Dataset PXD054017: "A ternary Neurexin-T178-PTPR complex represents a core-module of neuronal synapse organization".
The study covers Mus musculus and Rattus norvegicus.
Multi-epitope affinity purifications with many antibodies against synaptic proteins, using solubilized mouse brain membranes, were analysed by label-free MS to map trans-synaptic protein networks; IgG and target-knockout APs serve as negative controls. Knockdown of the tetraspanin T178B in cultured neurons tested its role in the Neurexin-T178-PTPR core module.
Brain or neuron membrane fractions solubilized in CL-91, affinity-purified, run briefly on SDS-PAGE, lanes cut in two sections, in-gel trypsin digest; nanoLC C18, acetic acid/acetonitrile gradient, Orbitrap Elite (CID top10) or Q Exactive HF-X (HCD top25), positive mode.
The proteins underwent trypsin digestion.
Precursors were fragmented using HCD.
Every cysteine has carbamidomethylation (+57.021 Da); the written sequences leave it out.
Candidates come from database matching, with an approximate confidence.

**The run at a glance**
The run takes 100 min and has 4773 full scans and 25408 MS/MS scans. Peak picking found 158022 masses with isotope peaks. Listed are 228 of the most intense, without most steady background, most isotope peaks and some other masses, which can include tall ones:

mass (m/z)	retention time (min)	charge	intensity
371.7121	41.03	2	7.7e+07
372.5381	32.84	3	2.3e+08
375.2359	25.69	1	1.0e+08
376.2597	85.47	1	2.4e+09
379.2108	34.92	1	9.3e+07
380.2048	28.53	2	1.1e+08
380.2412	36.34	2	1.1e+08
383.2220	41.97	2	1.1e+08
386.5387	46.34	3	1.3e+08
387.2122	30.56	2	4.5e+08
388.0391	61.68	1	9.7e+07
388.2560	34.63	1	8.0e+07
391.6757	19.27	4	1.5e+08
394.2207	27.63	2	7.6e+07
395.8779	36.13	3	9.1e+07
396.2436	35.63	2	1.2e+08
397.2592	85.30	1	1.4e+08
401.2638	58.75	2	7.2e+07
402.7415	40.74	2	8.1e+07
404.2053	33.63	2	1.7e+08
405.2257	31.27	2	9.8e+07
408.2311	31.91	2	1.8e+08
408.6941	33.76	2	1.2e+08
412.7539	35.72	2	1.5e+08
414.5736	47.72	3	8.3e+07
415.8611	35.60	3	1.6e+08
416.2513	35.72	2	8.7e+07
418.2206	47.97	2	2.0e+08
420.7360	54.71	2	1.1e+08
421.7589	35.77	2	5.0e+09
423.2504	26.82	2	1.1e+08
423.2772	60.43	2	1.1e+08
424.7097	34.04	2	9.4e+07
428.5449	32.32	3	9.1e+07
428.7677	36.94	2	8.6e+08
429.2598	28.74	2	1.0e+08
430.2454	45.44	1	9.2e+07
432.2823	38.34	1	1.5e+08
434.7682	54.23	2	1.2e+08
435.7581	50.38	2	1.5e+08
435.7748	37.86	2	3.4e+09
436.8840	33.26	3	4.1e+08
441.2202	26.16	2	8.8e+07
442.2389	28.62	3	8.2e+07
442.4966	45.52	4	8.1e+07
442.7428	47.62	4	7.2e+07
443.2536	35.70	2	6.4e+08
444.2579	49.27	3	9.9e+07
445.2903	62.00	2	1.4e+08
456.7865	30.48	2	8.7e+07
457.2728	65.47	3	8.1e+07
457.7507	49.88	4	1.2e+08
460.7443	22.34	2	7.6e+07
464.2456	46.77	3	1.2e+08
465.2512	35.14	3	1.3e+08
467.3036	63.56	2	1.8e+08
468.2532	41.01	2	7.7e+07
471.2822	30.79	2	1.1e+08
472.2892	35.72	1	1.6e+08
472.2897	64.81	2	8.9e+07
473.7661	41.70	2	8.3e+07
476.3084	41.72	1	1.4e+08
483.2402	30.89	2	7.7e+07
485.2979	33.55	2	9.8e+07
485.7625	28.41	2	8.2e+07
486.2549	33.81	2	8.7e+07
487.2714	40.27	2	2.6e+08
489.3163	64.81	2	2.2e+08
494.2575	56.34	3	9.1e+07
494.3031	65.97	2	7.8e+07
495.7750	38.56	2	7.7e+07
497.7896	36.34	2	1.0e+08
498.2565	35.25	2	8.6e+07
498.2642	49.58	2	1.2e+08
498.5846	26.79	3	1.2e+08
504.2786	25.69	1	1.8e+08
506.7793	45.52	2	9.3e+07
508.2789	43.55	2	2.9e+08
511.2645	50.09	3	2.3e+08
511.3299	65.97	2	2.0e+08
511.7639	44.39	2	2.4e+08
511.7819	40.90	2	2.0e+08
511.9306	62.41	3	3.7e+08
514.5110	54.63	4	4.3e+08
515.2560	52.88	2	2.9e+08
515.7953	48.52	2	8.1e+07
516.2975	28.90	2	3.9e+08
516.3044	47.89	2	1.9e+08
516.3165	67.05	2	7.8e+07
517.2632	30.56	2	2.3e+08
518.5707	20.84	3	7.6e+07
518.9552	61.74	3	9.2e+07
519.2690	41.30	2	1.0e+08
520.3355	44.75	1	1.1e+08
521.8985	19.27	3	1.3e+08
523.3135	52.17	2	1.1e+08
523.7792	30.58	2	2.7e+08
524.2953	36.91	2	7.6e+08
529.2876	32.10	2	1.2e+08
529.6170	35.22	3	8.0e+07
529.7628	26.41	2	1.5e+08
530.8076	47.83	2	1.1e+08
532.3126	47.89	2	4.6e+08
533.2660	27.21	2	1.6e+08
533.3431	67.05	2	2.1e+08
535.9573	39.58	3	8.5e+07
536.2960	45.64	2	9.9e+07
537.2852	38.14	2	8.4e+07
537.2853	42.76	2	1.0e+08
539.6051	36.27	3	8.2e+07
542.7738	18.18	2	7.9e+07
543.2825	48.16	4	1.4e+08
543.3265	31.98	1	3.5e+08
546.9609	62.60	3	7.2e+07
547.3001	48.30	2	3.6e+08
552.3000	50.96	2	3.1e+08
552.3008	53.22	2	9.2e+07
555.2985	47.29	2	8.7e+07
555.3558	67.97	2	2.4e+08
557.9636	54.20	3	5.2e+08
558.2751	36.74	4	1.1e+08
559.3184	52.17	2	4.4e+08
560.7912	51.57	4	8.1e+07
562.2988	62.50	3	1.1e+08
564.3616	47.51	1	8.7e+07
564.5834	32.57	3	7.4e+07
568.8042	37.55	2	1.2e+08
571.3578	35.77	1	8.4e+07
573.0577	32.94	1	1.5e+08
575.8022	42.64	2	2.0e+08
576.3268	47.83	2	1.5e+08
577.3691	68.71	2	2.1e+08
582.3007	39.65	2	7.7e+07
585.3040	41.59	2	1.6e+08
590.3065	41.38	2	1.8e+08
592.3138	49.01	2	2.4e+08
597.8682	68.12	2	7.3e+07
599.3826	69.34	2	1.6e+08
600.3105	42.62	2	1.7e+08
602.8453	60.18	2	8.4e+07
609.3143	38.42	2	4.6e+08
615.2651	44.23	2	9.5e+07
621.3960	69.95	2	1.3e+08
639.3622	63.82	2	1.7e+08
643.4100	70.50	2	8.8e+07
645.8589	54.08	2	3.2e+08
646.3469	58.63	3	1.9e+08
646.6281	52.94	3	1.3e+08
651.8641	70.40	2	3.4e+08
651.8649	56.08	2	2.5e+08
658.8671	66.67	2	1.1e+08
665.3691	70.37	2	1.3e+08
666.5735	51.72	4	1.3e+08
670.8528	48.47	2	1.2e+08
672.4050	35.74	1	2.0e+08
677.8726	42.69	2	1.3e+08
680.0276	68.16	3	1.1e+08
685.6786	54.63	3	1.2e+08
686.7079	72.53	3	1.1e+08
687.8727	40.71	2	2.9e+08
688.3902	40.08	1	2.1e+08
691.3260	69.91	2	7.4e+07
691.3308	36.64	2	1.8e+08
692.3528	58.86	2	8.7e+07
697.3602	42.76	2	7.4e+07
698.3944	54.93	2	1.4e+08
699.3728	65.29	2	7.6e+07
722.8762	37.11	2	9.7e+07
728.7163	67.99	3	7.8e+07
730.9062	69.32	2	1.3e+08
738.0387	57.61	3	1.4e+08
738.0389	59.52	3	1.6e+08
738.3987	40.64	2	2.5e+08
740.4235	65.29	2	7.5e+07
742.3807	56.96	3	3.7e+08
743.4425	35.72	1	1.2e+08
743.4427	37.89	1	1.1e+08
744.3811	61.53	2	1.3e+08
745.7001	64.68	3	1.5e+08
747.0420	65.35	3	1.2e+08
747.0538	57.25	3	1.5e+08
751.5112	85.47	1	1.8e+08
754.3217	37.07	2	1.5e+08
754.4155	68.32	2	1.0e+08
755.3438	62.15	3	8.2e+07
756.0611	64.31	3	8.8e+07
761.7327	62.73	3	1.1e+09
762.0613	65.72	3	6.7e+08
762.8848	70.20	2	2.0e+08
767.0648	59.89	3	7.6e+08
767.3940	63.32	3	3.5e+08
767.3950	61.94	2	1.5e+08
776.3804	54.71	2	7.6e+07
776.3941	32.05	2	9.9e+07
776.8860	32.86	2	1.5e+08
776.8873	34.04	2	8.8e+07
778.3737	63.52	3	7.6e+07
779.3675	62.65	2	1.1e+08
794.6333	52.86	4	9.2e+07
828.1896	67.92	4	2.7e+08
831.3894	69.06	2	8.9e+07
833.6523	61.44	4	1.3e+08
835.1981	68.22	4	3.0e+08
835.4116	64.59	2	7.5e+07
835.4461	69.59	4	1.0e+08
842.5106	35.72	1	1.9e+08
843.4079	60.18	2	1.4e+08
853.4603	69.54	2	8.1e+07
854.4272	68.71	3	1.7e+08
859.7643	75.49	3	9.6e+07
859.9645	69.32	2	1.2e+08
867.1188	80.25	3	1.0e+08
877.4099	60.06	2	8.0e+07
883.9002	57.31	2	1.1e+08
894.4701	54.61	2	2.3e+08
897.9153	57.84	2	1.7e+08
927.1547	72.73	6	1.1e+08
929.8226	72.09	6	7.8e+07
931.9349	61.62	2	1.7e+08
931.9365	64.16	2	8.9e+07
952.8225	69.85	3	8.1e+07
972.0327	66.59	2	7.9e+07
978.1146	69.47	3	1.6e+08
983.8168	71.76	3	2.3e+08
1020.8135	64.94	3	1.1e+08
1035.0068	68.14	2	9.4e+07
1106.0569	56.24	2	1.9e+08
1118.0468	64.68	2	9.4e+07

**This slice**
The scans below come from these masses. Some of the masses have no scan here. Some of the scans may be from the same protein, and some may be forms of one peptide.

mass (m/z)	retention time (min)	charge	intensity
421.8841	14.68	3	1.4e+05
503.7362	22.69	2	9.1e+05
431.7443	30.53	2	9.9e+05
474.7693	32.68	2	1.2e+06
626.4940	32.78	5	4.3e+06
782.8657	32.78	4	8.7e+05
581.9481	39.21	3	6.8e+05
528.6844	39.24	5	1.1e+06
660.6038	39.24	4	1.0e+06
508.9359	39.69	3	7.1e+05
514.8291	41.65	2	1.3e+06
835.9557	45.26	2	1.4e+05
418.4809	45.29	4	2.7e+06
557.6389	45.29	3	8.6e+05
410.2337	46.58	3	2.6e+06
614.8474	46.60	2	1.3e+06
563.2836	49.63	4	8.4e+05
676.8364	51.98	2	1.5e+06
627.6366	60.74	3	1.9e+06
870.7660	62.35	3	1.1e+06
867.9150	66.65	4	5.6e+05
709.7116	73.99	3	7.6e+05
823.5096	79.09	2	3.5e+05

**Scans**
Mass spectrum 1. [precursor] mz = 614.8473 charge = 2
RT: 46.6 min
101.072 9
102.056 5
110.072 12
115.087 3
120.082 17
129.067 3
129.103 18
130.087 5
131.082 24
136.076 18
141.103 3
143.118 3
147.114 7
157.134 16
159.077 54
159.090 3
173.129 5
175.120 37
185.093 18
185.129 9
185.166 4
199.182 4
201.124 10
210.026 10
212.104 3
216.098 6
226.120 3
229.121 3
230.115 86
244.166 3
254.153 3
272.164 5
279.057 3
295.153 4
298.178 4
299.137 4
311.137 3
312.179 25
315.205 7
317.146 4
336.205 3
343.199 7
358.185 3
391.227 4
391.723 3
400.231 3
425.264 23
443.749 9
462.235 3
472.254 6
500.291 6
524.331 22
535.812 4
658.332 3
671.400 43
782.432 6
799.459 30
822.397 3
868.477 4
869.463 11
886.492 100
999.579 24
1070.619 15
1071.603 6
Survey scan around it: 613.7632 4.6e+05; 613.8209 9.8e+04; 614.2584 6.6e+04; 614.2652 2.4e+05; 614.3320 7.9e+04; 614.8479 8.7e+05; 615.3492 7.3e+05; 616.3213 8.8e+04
Potential peptides:
#1 SAALSQFVIHR (confidence 0.99)
From: Probable phospholipid-transporting ATPase IIA (Atp9a, O70228, Mus musculus)
Explained peaks:
- y1, 175.12
- y2, 312.18
- y3, 425.26
- y4, 524.33
- y5, 671.40
- y5 2+, 336.21
- y6, 799.46
- y6 2+, 400.23
- y7, 886.49
- y7 2+, 443.75
- y8, 999.58
- y8 2+, 500.29
- y9, 1070.62
- y9 2+, 535.81
- b2, 159.08
- b3, 230.12
- b4, 343.20
- y2-NH3, 295.15
- y6-NH3, 782.43
- y6-NH3 2+, 391.72
- y7-H2O, 868.48
- y7-NH3, 869.46
- b3-H2O, 212.10
- a2, 131.08
- a4, 315.21
- int AL-CO, 157.13
- int LS-CO, 173.13
- int AL, 185.13
- int LS, 201.12
- int SQ, 216.10
- int ALS-H2O, 254.15
- int ALS, 272.16
- int SQFV, 462.24
- immonium Q, 101.07
- immonium H, 110.07
- immonium F, 120.08

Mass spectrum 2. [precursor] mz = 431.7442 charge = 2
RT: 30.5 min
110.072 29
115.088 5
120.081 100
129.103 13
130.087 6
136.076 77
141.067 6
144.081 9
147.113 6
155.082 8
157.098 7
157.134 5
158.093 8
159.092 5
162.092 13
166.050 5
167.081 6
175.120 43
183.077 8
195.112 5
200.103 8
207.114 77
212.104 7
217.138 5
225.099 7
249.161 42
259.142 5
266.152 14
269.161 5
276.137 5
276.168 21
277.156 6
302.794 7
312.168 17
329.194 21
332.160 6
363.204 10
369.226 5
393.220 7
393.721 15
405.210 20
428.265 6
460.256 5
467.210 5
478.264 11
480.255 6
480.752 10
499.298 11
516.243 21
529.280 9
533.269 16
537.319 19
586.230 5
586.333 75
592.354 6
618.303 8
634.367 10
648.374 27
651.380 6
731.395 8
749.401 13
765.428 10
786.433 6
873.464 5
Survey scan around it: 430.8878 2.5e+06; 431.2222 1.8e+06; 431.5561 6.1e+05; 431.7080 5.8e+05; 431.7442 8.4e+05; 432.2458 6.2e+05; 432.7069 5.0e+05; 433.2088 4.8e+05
Potential peptides:
#1 LYSAVPGR (confidence 0.99)
From: SH3 and multiple ankyrin repeat domains protein 2 (Shank2, Q9QX74, Rattus norvegicus) (or a close relative)
Explained peaks:
- y1, 175.12
- y3, 329.19
- y4, 428.27
- y5, 499.30
- y6, 586.33
- y7, 749.40
- b2, 277.16
- y1-NH3, 158.09
- y3-NH3, 312.17
- y7-H2O, 731.40
- b2-H2O, 259.14
- a2, 249.16
- immonium Y, 136.08

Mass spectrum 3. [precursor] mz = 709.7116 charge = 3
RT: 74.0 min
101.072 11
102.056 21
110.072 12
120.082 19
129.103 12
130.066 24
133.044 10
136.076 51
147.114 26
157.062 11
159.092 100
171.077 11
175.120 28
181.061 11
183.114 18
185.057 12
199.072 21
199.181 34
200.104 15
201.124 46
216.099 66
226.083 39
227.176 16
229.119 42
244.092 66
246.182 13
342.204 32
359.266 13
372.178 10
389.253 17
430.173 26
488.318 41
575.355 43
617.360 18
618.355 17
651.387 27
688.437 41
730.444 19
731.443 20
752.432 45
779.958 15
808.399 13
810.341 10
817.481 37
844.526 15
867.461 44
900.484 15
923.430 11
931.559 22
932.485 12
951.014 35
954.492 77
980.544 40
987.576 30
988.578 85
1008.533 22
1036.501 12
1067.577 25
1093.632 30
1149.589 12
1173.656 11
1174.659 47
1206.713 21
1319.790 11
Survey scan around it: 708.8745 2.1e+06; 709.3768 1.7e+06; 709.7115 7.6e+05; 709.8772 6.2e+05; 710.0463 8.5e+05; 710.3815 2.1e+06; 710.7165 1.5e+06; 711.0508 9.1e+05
Potential peptides:
#1 LLDLYGWAQLSDTYVTLR (confidence 0.99)
From: Beta-adducin (Add2, Q05764, Rattus norvegicus)
Explained peaks:
- y1, 175.12
- y3, 389.25
- y4, 488.32
- y5, 651.39
- y6, 752.43
- y7, 867.46
- y8, 954.49
- y9, 1067.58
- b2, 227.18
- b3, 342.20
- b5, 618.36
- b8, 932.49
- a2, 199.18
- immonium Q, 101.07
- immonium Y, 136.08
- immonium W, 159.09
Looks chimeric with: NEWGSLLEELVK, charge 2, m/z 708.87; its peaks: y1 147.11, b2 244.09, y2 246.18, y3 359.27, b3 430.17, y9 987.58, y10 1173.66

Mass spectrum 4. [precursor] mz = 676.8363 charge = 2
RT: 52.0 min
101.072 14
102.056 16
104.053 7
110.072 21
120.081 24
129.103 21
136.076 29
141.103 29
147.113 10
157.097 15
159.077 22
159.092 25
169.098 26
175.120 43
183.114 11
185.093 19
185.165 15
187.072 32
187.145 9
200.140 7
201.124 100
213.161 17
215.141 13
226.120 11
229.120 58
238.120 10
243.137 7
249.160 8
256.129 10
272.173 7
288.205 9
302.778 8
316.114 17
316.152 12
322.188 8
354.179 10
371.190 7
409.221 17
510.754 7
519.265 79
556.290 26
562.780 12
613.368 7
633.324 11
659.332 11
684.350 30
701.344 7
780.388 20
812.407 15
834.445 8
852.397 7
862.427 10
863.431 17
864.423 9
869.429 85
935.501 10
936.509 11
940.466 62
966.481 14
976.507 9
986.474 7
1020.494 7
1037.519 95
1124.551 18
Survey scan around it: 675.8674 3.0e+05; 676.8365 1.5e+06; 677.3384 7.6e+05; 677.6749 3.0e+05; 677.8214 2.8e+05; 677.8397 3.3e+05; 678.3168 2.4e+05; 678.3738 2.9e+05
Potential peptides:
#1 DLSPAGQQFSFR (confidence 0.99)
From: Cadherin-12 (Cdh12, F1M1A2, Rattus norvegicus)
Explained peaks:
- y1, 175.12
- y2, 322.19
- y3, 409.22
- y4, 556.29
- y5, 684.35
- y6, 812.41
- y7, 869.43
- y8, 940.47
- y9, 1037.52
- y9 2+, 519.27
- y10, 1124.55
- y10 2+, 562.78
- b2, 229.12
- b3, 316.15
- y7-NH3, 852.40
- y9-NH3, 1020.49
- y9-NH3 2+, 510.75
- a2, 201.12
- int PA-CO, 141.10
- int SP-CO, 157.10
- int PA, 169.10
- int SP, 185.09
- int PAG, 226.12
- int SPA-H2O, 238.12
- int SPA, 256.13
- int PAGQ, 354.18
- immonium Q, 101.07
- immonium F, 120.08

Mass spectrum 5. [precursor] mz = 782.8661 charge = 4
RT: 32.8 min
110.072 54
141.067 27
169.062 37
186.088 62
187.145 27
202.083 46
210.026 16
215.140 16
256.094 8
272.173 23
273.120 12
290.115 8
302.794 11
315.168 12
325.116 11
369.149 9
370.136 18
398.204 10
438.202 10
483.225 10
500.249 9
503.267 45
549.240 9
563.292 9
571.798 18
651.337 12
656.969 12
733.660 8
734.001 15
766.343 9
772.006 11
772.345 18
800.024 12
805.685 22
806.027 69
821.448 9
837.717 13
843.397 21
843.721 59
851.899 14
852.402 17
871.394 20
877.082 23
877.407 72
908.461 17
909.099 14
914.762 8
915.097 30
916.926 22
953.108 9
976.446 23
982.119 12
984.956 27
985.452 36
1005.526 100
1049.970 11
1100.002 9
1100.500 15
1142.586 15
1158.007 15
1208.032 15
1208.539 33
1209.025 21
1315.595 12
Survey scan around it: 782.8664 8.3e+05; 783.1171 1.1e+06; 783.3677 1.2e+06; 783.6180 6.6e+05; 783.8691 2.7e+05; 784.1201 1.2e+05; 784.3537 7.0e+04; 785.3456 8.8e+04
Potential peptides:
#1 ANSNLTLTDTEHENTETDHPSGLQNHPR (confidence 0.99)
From: Teneurin transmembrane protein 4 (Tenm4, F1LZ38, Rattus norvegicus)
Explained peaks:
- y2, 272.17
- y5, 651.34
- y7, 821.45
- y8, 908.46
- y9, 1005.53
- y9 2+, 503.27
- y10, 1142.59
- y10 2+, 571.80
- y15 2+, 851.90
- y17 2+, 984.96
- y17 3+, 656.97
- y19 2+, 1100.00
- y19 3+, 733.66
- y20 3+, 772.01
- y21 2+, 1208.03
- y21 3+, 805.69
- y22 3+, 843.40
- y23 3+, 877.08
- y24 3+, 914.76
- b2, 186.09
- b3, 273.12
- b5, 500.25
- b26 3+, 953.11
- b27 3+, 985.45
- y10-NH3 2+, 563.29
- y17-NH3 2+, 976.45
- b2-NH3, 169.06
- b3-NH3, 256.09
- b4-H2O, 369.15
- b4-NH3, 370.14
- b5-NH3, 483.23
- int LT-CO, 187.15
- int NS, 202.08
- int LT, 215.14
- int SNL, 315.17
- immonium H, 110.07
- y19 3+ iso1, 734.00
- y20 3+ iso1, 772.35
- y15 2+ iso1, 852.40
- y19 2+ iso1, 1100.50
- y21 2+ iso1, 1208.54

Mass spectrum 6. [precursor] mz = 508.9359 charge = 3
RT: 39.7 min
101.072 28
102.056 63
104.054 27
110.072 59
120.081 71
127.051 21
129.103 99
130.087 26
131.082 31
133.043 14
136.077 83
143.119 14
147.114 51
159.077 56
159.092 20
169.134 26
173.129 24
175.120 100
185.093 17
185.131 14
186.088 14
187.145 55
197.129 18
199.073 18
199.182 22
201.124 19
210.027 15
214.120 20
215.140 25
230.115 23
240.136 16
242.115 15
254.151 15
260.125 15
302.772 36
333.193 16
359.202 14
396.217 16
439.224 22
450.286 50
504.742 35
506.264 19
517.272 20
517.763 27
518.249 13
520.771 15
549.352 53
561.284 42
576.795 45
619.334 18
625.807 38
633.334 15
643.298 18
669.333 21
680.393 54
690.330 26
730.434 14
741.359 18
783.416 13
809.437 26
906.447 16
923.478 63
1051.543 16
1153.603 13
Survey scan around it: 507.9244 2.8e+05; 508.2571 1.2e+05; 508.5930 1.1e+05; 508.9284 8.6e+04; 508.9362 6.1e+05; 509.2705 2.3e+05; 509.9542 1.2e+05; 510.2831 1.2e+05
Potential peptides:
#1 TGTLTQNEMVFKR (confidence 0.99)
From: Probable phospholipid-transporting ATPase IIA (Atp9a, O70228, Mus musculus) (or a close relative)
Explained peaks:
- y1, 175.12
- y3, 450.29
- y4, 549.35
- y5, 680.39
- y6, 809.44
- y7, 923.48
- y8, 1051.54
- y9 2+, 576.80
- y10 2+, 633.33
- b2, 159.08
- b3, 260.13
- y6-H2O 2+, 396.22
- y7-NH3, 906.45
- y8-H2O 2+, 517.27
- y8-NH3 2+, 517.76
- b3-H2O, 242.12
- a2, 131.08
- immonium Q, 101.07
- immonium E, 102.06
- immonium M, 104.05
- immonium F, 120.08

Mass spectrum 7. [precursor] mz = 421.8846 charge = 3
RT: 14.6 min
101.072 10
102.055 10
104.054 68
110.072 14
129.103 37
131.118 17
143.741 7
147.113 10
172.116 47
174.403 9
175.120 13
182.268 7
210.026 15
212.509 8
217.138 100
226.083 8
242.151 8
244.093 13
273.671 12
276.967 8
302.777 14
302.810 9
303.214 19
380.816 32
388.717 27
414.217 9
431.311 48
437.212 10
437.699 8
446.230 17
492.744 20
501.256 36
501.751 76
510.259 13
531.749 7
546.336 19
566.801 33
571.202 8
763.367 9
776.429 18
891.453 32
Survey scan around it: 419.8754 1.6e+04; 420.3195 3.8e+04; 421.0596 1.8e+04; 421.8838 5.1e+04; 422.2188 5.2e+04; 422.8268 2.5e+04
Potential peptides:
#1 MLQDTEDKRK (confidence 0.99)
From: Actin-binding protein WASF1 (Wasf1, Q8R5H6, Mus musculus) (or a close relative)
Explained peaks:
- y1, 147.11
- y2, 303.21
- y3, 431.31
- y4, 546.34
- y4 2+, 273.67
- y6, 776.43
- y6 2+, 388.72
- y7, 891.45
- y7 2+, 446.23
- y8 2+, 510.26
- y9 2+, 566.80
- y1-H2O, 129.10
- y8-H2O 2+, 501.26
- y8-NH3 2+, 501.75
- a2, 217.14
- int LQ, 242.15
- int QD, 244.09
- immonium Q, 101.07
- immonium E, 102.06
- immonium M, 104.05

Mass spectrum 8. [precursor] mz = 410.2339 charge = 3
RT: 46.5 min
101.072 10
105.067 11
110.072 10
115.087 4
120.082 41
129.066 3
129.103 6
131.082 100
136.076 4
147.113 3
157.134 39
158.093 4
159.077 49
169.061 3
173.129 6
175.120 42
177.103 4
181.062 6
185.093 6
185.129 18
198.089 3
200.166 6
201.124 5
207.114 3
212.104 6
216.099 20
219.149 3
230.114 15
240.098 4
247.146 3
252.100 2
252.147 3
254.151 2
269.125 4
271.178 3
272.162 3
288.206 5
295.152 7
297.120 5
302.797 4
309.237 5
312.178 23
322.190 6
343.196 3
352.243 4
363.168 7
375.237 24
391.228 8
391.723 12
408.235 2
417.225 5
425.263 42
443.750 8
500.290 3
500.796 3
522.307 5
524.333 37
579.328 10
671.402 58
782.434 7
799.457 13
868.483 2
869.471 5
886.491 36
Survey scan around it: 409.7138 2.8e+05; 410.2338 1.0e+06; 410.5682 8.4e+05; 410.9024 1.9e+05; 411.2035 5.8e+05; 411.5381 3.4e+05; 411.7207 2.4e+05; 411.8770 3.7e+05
The same neutral mass as scan 1, at another charge and at about the same time. The peaks in common include scan 1's y2, y3, y4, y5, y6, y7, y7 2+ and y8 2+.
Potential peptides:
#1 SAALSQFVIHR (confidence 0.99)
From: Probable phospholipid-transporting ATPase IIA (Atp9a, O70228, Mus musculus)
Explained peaks:
- y1, 175.12
- y2, 312.18
- y3, 425.26
- y4, 524.33
- y5, 671.40
- y6, 799.46
- y7, 886.49
- y7 2+, 443.75
- y8 2+, 500.29
- b2, 159.08
- b3, 230.11
- b4, 343.20
- y1-NH3, 158.09
- y2-NH3, 295.15
- y3-NH3, 408.24
- y6-NH3, 782.43
- y6-NH3 2+, 391.72
- y7-H2O, 868.48
- y7-NH3, 869.47
- b3-H2O, 212.10
- a2, 131.08
- int AL-CO, 157.13
- int LS-CO, 173.13
- int AL, 185.13
- int SQ-H2O, 198.09
- int LS, 201.12
- int SQ, 216.10
- int FV-CO, 219.15
- int FV, 247.15
- int ALS-H2O, 254.15
- int ALS, 272.16
- int SQF, 363.17
- immonium Q, 101.07
- immonium H, 110.07
- immonium F, 120.08
- y8 2+ iso1, 500.80

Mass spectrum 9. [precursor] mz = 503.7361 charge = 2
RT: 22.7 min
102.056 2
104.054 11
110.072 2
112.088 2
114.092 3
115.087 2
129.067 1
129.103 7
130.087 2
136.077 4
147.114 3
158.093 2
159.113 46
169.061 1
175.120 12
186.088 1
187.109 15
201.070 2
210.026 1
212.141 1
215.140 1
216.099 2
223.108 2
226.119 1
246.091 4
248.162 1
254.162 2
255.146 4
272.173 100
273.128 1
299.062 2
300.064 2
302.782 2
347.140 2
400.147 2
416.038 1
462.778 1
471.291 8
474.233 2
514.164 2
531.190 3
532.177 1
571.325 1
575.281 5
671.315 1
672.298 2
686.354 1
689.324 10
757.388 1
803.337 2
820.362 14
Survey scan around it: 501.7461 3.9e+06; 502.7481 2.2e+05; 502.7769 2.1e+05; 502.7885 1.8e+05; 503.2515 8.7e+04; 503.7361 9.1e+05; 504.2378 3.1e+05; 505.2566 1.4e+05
Potential peptides:
#1 SVMNTSDPR (confidence 0.99)
From: Probable phospholipid-transporting ATPase IIA (Atp9a, O70228, Mus musculus)
Explained peaks:
- y1, 175.12
- y2, 272.17
- y4, 474.23
- y5, 575.28
- y6, 689.32
- y7, 820.36
- b2, 187.11
- y1-NH3, 158.09
- y2-H2O, 254.16
- y2-NH3, 255.15
- y6-H2O, 671.32
- y6-NH3, 672.30
- y7-NH3, 803.34
- a2, 159.11
- int NT, 216.10
- int MN, 246.09
- int MNT, 347.14
- immonium M, 104.05
- immonium R-NH3, 112.09

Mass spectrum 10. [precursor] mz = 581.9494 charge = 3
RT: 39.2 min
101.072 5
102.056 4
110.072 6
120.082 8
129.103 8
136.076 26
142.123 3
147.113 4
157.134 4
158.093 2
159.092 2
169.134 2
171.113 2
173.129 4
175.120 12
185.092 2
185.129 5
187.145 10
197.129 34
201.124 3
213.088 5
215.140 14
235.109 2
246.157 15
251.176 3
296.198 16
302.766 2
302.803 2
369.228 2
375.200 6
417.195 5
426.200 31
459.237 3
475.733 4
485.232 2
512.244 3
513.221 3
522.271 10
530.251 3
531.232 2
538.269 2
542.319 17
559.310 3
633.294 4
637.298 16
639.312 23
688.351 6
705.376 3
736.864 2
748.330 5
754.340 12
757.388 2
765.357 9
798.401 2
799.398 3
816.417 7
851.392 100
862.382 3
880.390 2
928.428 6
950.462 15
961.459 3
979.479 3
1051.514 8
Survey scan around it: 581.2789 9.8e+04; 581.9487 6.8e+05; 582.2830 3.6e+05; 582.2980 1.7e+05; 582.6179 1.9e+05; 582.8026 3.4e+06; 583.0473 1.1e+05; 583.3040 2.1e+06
Potential peptides:
#1 KSLTEEQYQDFEAR (confidence 0.99)
From: Probable phospholipid-transporting ATPase IIA (Atp9a, O70228, Mus musculus)
Explained peaks:
- y1, 175.12
- y2, 246.16
- y3, 375.20
- y4, 522.27
- y5, 637.30
- y6, 765.36
- y7, 928.43
- b5, 559.31
- b6, 688.35
- b7, 816.42
- b8, 979.48
- y1-NH3, 158.09
- y6-NH3, 748.33
- b7-H2O, 798.40
- b7-NH3, 799.40
- b8-H2O, 961.46
- immonium Q, 101.07
- immonium E, 102.06
- immonium F, 120.08
- immonium Y, 136.08

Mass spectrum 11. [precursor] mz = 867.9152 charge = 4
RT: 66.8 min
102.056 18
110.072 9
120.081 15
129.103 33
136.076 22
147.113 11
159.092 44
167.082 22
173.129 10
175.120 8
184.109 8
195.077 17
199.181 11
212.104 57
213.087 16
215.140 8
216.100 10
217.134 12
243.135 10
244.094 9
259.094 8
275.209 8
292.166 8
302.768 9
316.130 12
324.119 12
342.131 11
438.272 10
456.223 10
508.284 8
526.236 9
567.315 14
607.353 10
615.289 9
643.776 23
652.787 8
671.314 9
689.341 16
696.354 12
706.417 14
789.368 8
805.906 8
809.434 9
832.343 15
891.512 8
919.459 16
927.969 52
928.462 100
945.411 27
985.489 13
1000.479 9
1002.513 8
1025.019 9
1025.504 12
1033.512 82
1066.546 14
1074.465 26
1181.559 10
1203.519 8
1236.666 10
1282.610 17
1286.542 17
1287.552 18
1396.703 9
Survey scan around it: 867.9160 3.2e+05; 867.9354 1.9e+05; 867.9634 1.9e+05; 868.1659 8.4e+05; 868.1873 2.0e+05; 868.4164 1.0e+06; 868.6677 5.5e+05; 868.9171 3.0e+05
Potential peptides:
#1 GDADTKDELEETVPNPFSQLTDQELEEYKK (confidence 0.99)
From: Beta-adducin (Add2, Q05764, Rattus norvegicus)
Explained peaks:
- y1, 147.11
- y2, 275.21
- y3, 438.27
- y4, 567.32
- y5, 696.35
- y6, 809.43
- y8, 1066.55
- y9, 1181.56
- y10, 1282.61
- y13 2+, 805.91
- y15 2+, 927.97
- y17 2+, 1033.51
- y17 3+, 689.34
- b3, 244.09
- b8, 832.34
- b9, 945.41
- b10, 1074.47
- b11, 1203.52
- b12 2+, 652.79
- y1-H2O, 129.10
- y15-NH3 2+, 919.46
- b12-H2O, 1286.54
- b12-H2O 2+, 643.78
- a3, 216.10
- int PN-CO, 184.11
- int PN, 212.10
- int LT, 215.14
- int EL, 243.14
- int EE, 259.09
- int YK, 292.17
- int PNPF, 456.22
- int PNPFSQ, 671.31
- immonium E, 102.06
- immonium F, 120.08
- immonium Y, 136.08
- b12-H2O iso1, 1287.55

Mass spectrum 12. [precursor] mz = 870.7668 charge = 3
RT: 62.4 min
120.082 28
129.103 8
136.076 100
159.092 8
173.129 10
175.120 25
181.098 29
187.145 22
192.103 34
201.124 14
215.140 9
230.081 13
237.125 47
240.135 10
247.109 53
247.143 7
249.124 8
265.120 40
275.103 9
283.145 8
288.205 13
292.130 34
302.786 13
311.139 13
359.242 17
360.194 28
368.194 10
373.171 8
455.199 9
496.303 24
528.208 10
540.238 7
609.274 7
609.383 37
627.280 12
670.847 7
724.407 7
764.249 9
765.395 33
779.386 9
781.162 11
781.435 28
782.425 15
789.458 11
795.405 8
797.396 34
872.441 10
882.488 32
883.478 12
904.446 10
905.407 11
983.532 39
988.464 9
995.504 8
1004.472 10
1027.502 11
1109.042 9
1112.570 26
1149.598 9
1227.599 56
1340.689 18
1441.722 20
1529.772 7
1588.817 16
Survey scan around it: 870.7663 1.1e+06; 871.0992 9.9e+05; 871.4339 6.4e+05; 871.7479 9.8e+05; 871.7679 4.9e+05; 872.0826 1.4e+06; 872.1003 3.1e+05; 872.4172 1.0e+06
Potential peptides:
#1 YTLSGDGAGTVFTIDETTGDIHAIR (confidence 0.99)
From: Cadherin-12 (Cdh12, F1M1A2, Rattus norvegicus)
Explained peaks:
- y1, 175.12
- y2, 288.21
- y3, 359.24
- y4, 496.30
- y5, 609.38
- y6, 724.41
- y7, 781.44
- y8, 882.49
- y9, 983.53
- y10, 1112.57
- y11, 1227.60
- y12, 1340.69
- y12 2+, 670.85
- y13, 1441.72
- y14, 1588.82
- b2, 265.12
- b2-H2O, 247.11
- b3-H2O, 360.19
- b10-H2O, 905.41
- b11-H2O, 1004.47
- a2, 237.13
- int LS-CO, 173.13
- int TL-CO, 187.15
- int LS, 201.12
- int TL, 215.14
- int FT, 249.12
- int LSGD, 373.17
- immonium F, 120.08
- immonium Y, 136.08

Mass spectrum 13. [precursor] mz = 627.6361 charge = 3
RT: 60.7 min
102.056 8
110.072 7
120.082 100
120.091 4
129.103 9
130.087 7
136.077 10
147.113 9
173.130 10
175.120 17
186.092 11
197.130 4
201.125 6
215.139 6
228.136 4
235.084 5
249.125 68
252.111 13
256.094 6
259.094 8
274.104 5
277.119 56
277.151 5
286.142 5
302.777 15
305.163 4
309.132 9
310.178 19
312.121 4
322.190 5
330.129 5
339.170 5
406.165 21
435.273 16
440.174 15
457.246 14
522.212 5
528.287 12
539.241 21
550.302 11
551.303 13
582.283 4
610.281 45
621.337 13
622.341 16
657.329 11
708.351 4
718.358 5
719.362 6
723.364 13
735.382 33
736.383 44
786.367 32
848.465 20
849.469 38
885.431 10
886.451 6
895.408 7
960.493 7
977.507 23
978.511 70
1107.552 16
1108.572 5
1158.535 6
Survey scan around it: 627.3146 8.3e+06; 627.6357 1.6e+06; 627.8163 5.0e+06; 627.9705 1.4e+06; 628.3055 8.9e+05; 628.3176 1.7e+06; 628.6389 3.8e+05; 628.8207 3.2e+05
Potential peptides:
#1 NHGMVALGDTVEEAFYK (confidence 0.99)
From: Beta-adducin (Add2, Q05764, Rattus norvegicus)
Explained peaks:
- y1, 147.11
- y2, 310.18
- y3, 457.25
- y4, 528.29
- y5, 657.33
- y6, 786.37
- y7, 885.43
- y10, 1158.54
- b2, 252.11
- b3, 309.13
- b4, 440.17
- b5, 539.24
- b6, 610.28
- b7, 723.36
- b9, 895.41
- y1-H2O, 129.10
- y1-NH3, 130.09
- b2-NH3, 235.08
- b5-NH3, 522.21
- a6, 582.28
- int GDT-H2O, 256.09
- int GDT, 274.10
- int LGD, 286.14
- int EEA-H2O, 312.12
- int EEA, 330.13
- immonium E, 102.06
- immonium H, 110.07
- immonium F, 120.08
- immonium Y, 136.08
Looks chimeric with: FEELNADLFR, charge 2, m/z 627.32; its peaks: y1 175.12, b2 277.12, y2 322.19, b3 406.17, y3 435.27, y4 550.30, y5 621.34, y6 735.38, y7 848.47, y8 977.51

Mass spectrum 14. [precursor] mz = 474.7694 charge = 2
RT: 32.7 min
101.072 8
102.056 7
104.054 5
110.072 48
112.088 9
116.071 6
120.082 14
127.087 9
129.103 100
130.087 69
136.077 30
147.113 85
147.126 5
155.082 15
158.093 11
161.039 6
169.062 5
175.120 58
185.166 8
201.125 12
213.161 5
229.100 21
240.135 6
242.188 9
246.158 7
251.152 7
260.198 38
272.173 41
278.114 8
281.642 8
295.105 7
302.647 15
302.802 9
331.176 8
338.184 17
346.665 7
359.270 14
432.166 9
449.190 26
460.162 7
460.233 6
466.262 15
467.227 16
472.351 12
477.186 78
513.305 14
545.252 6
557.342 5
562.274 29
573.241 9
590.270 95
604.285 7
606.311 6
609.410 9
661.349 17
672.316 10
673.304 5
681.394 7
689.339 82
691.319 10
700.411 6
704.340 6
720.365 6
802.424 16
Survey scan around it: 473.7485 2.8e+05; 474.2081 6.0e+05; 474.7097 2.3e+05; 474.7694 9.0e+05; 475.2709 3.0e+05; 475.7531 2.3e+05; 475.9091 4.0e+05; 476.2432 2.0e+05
Potential peptides:
#1 (-17.03)-QGGNHLVLK (confidence 0.99)
From: SH3 and multiple ankyrin repeat domains protein 2 (Shank2, Q9QX74, Rattus norvegicus)
Explained peaks:
- y1, 147.11
- y2, 260.20
- y3, 359.27
- y4, 472.35
- y5, 609.41
- b2, 169.06
- b5, 477.19
- b6, 590.27
- b7, 689.34
- b8, 802.42
- y1-H2O, 129.10
- y1-NH3, 130.09
- y2-H2O, 242.19
- b5-NH3, 460.16
- b6-NH3, 573.24
- b7-NH3, 672.32
- a5, 449.19
- a6, 562.27
- a7, 661.35
- int LV-CO, 185.17
- int LV, 213.16
- int HL, 251.15
- immonium Q, 101.07
- immonium H, 110.07

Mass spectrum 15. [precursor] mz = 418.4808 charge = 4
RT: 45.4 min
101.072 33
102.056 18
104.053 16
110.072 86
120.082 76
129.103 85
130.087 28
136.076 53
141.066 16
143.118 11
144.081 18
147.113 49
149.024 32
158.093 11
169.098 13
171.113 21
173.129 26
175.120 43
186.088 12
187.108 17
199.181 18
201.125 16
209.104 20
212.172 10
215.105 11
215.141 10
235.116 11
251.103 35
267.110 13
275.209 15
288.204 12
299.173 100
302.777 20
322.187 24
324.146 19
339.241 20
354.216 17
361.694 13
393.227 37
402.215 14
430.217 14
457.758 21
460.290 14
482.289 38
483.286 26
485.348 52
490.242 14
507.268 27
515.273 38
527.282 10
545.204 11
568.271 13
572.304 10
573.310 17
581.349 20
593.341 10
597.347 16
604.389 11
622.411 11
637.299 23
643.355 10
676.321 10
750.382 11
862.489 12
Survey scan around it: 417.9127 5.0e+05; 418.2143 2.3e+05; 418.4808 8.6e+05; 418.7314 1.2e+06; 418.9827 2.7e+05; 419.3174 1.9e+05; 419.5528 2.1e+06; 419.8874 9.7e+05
Potential peptides:
#1 LGQMIVDYEHPLKK (confidence 0.98)
From: Nck-associated protein 1 (Nckap1, P55161, Rattus norvegicus)
Explained peaks:
- y1, 147.11
- y2, 275.21
- y4, 485.35
- y5, 622.41
- y7 2+, 457.76
- y8 2+, 515.27
- b2, 171.11
- b3, 299.17
- b4, 430.22
- y1-H2O, 129.10
- y1-NH3, 130.09
- a2, 143.12
- int PLK, 339.24
- int DYEH, 545.20
- immonium Q, 101.07
- immonium E, 102.06
- immonium M, 104.05
- immonium H, 110.07
- immonium Y, 136.08

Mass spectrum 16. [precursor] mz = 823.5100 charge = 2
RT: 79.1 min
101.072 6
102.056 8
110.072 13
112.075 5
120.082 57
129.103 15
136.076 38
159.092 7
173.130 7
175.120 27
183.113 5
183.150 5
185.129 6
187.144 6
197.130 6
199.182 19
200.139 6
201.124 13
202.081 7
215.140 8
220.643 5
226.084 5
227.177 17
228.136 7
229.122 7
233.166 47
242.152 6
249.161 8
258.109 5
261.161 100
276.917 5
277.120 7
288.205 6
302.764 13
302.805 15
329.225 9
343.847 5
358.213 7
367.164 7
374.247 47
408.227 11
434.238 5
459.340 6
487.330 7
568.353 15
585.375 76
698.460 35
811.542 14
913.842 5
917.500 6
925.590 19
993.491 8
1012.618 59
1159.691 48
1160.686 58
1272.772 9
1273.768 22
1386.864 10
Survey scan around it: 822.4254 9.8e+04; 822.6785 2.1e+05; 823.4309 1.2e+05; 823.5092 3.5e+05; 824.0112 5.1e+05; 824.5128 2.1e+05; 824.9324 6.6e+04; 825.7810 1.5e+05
Potential peptides:
#1 FLLLFSNIIPISLR (confidence 0.99)
From: Probable phospholipid-transporting ATPase IIA (Atp9a, O70228, Mus musculus)
Explained peaks:
- y1, 175.12
- y2, 288.21
- y5, 585.38
- y6, 698.46
- y7, 811.54
- y8, 925.59
- y9, 1012.62
- y10, 1159.69
- y11, 1272.77
- b2, 261.16
- b3, 374.25
- b4, 487.33
- y3-NH3, 358.21
- y5-NH3, 568.35
- a2, 233.17
- int IS-CO, 173.13
- int IS-H2O, 183.11
- int LL-CO, 199.18
- int NI-CO, 200.14
- int IS, 201.12
- int SN, 202.08
- int LL, 227.18
- int NI, 228.14
- immonium F, 120.08
- y10 iso1, 1160.69

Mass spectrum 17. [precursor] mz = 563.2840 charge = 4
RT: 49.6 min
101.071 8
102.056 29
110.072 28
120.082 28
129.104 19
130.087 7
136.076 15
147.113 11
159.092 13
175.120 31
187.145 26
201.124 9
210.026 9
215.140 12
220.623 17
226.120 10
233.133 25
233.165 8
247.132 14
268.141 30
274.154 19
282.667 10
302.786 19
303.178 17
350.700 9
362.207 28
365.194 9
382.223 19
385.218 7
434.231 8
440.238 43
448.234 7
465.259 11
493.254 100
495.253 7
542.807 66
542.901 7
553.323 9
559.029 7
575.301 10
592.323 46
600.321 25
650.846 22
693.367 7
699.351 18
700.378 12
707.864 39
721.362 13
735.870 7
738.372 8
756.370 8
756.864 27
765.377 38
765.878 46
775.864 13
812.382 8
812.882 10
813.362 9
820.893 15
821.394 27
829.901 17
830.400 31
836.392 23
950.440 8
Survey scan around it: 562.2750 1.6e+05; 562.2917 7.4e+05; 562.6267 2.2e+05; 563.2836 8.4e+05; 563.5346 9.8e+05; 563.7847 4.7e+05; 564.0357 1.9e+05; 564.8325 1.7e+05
Potential peptides:
#1 (-17.03)-QRPQVEDNTDIRDFIHQR (confidence 0.99)
From: Cadherin-12 (Cdh12, F1M1A2, Rattus norvegicus)
Explained peaks:
- y1, 175.12
- y2, 303.18
- y3, 440.24
- y3 2+, 220.62
- y4, 553.32
- y5 2+, 350.70
- y8 2+, 542.81
- y8 3+, 362.21
- y9 2+, 600.32
- y10 2+, 650.85
- y10 3+, 434.23
- y11 2+, 707.86
- y12 2+, 765.38
- y13 2+, 829.90
- b2, 268.14
- b3, 365.19
- b4, 493.25
- b4 2+, 247.13
- b5, 592.32
- b6, 721.36
- b7, 836.39
- b8, 950.44
- b13 2+, 775.86
- y11-NH3 2+, 699.35
- y12-H2O 2+, 756.37
- y12-NH3 2+, 756.86
- y13-H2O 2+, 820.89
- y13-NH3 2+, 821.39
- b5-NH3, 575.30
- a4, 465.26
- a6, 693.37
- precursor-NH3 4+, 559.03
- int PQ, 226.12
- int RPQ, 382.22
- int DIR, 385.22
- immonium Q, 101.07
- immonium E, 102.06
- immonium H, 110.07
- immonium F, 120.08
- y12 2+ iso1, 765.88
- y13 2+ iso1, 830.40

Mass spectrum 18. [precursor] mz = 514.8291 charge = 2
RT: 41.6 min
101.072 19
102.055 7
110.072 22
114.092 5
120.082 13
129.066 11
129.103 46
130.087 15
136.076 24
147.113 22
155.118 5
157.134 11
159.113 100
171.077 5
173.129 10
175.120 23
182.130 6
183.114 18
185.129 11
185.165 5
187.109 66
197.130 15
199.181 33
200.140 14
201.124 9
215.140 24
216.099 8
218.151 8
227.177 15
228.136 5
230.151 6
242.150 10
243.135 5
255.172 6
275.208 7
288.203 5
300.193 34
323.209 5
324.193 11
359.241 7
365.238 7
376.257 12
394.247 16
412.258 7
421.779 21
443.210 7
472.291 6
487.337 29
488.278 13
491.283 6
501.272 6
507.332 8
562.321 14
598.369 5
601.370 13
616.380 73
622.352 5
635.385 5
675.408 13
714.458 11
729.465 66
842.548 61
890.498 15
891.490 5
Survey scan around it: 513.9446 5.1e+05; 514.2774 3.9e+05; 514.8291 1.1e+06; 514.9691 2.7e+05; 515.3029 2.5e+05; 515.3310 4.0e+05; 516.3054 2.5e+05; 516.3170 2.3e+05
Potential peptides:
#1 SVLLEAIRK (confidence 0.99)
From: Actin-binding protein WASF1 (Wasf1, Q8R5H6, Mus musculus)
Explained peaks:
- y1, 147.11
- y4, 487.34
- y5, 616.38
- y6, 729.47
- y6 2+, 365.24
- y7, 842.55
- y7 2+, 421.78
- b2, 187.11
- b3, 300.19
- y1-H2O, 129.10
- y1-NH3, 130.09
- y5-H2O, 598.37
- a2, 159.11
- int AI-CO, 157.13
- int AI, 185.13
- int LL-CO, 199.18
- int LE-CO, 215.14
- int LL, 227.18
- int LE, 243.14
- immonium E, 102.06
Looks chimeric with: QVLALQSQLADTKK, charge 3, m/z 514.97; its peaks: b2 228.14, y2 275.21, y3 376.26, b4 412.26, y4 491.28, y5 562.32, y6 675.41, y8 890.50

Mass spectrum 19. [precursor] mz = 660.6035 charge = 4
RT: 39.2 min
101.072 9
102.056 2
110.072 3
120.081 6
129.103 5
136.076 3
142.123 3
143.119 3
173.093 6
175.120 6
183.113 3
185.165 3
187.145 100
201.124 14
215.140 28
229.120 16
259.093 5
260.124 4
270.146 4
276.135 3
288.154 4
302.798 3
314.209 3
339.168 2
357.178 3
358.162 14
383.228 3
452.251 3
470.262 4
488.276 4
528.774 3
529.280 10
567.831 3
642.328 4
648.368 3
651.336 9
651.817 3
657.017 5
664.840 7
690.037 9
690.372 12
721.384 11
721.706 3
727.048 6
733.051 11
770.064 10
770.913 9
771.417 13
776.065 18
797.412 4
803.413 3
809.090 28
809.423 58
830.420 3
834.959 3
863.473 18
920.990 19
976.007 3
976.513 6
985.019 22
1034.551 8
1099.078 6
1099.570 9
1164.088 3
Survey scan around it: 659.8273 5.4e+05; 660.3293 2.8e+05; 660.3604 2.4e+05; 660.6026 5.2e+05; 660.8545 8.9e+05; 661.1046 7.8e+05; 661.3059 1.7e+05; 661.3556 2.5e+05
Potential peptides:
#1 TIVEEVQDGKVISSREQVHQTTR (confidence 0.99)
From: Keratin, type I cytoskeletal 17 (KRT17, Q04695, Homo sapiens) (or a close relative), a common contaminant
Explained peaks:
- y1, 175.12
- y5, 642.33
- y11 2+, 664.84
- y12 2+, 721.38
- y13 2+, 770.91
- y14 2+, 834.96
- y15 2+, 863.47
- y16 2+, 920.99
- y17 2+, 985.02
- y17 3+, 657.02
- y18 2+, 1034.55
- y18 3+, 690.04
- y19 2+, 1099.08
- y19 3+, 733.05
- y20 3+, 776.07
- y21 3+, 809.09
- b2, 215.14
- b3, 314.21
- b10, 1099.57
- y17-H2O 2+, 976.01
- y17-NH3 2+, 976.51
- a2, 187.15
- int IS-H2O, 183.11
- int IS, 201.12
- int VE, 229.12
- int EE, 259.09
- int ISS-H2O, 270.15
- int ISS, 288.15
- int EVQ-H2O, 339.17
- int EVQ, 357.18
- int VEE, 358.16
- immonium Q, 101.07
- immonium E, 102.06
- immonium H, 110.07
- y18 3+ iso1, 690.37
- y13 2+ iso1, 771.42
- y21 3+ iso1, 809.42

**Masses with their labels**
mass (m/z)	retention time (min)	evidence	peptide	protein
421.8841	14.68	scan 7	MLQDTEDKRK	Wasf1 (or a close relative)
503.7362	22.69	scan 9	SVMNTSDPR	Atp9a
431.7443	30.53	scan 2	LYSAVPGR	Shank2 (or a close relative)
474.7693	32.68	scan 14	(-17.03)-QGGNHLVLK	Shank2
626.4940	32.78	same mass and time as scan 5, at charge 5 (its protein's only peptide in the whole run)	ANSNLTLTDTEHENTETDHPSGLQNHPR	Tenm4 (rests on one peptide)
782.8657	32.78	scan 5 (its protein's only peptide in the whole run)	ANSNLTLTDTEHENTETDHPSGLQNHPR	Tenm4 (rests on one peptide)
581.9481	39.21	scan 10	KSLTEEQYQDFEAR	Atp9a
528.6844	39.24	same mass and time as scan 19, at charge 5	TIVEEVQDGKVISSREQVHQTTR	KRT17 of Homo sapiens (or a close relative), a contaminant
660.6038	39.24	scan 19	TIVEEVQDGKVISSREQVHQTTR	KRT17 of Homo sapiens (or a close relative), a contaminant
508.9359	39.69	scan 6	TGTLTQNEMVFKR	Atp9a (or a close relative)
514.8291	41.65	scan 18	SVLLEAIRK	Wasf1
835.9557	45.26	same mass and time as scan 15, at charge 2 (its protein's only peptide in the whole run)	LGQMIVDYEHPLKK	Nckap1 (rests on one peptide)
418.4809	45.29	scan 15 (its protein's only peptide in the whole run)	LGQMIVDYEHPLKK	Nckap1 (rests on one peptide)
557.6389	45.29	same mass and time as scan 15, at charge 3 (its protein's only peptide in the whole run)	LGQMIVDYEHPLKK	Nckap1 (rests on one peptide)
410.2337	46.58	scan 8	SAALSQFVIHR	Atp9a
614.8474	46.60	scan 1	SAALSQFVIHR	Atp9a
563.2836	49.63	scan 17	(-17.03)-QRPQVEDNTDIRDFIHQR	Cdh12
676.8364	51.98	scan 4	DLSPAGQQFSFR	Cdh12
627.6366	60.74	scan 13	NHGMVALGDTVEEAFYK	Add2
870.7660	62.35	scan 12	YTLSGDGAGTVFTIDETTGDIHAIR	Cdh12
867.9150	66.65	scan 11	GDADTKDELEETVPNPFSQLTDQELEEYKK	Add2
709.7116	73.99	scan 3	LLDLYGWAQLSDTYVTLR	Add2
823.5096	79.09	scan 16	FLLLFSNIIPISLR	Atp9a

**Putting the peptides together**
- Scans 1, 6, 8, 9, 10 and 16: 5 peptides of Probable phospholipid-transporting ATPase IIA (Atp9a, O70228, Mus musculus). These scans cover residues 282-290, 335-348, 393-405, 604-617 and 839-849 of its 1047 residues. 1 of the peptides could also come from a close relative.
- Scans 2 and 14: 2 peptides of SH3 and multiple ankyrin repeat domains protein 2 (Shank2, Q9QX74, Rattus norvegicus). These scans cover residues 144-151 and 329-337 of its 1474 residues. 1 of the peptides could also come from a close relative.
- Scans 3, 11 and 13: 3 peptides of Beta-adducin (Add2, Q05764, Rattus norvegicus). These scans cover residues 143-160, 289-305 and 541-570 of its 725 residues.
- Scans 4, 12 and 17: 3 peptides of Cadherin-12 (Cdh12, F1M1A2, Rattus norvegicus). These scans cover residues 91-115, 516-527 and 703-720 of its 794 residues.
- Scans 7 and 18: 2 peptides of Actin-binding protein WASF1 (Wasf1, Q8R5H6, Mus musculus). These scans cover residues 165-174 and 499-507 of its 559 residues. 1 of the peptides could also come from a close relative.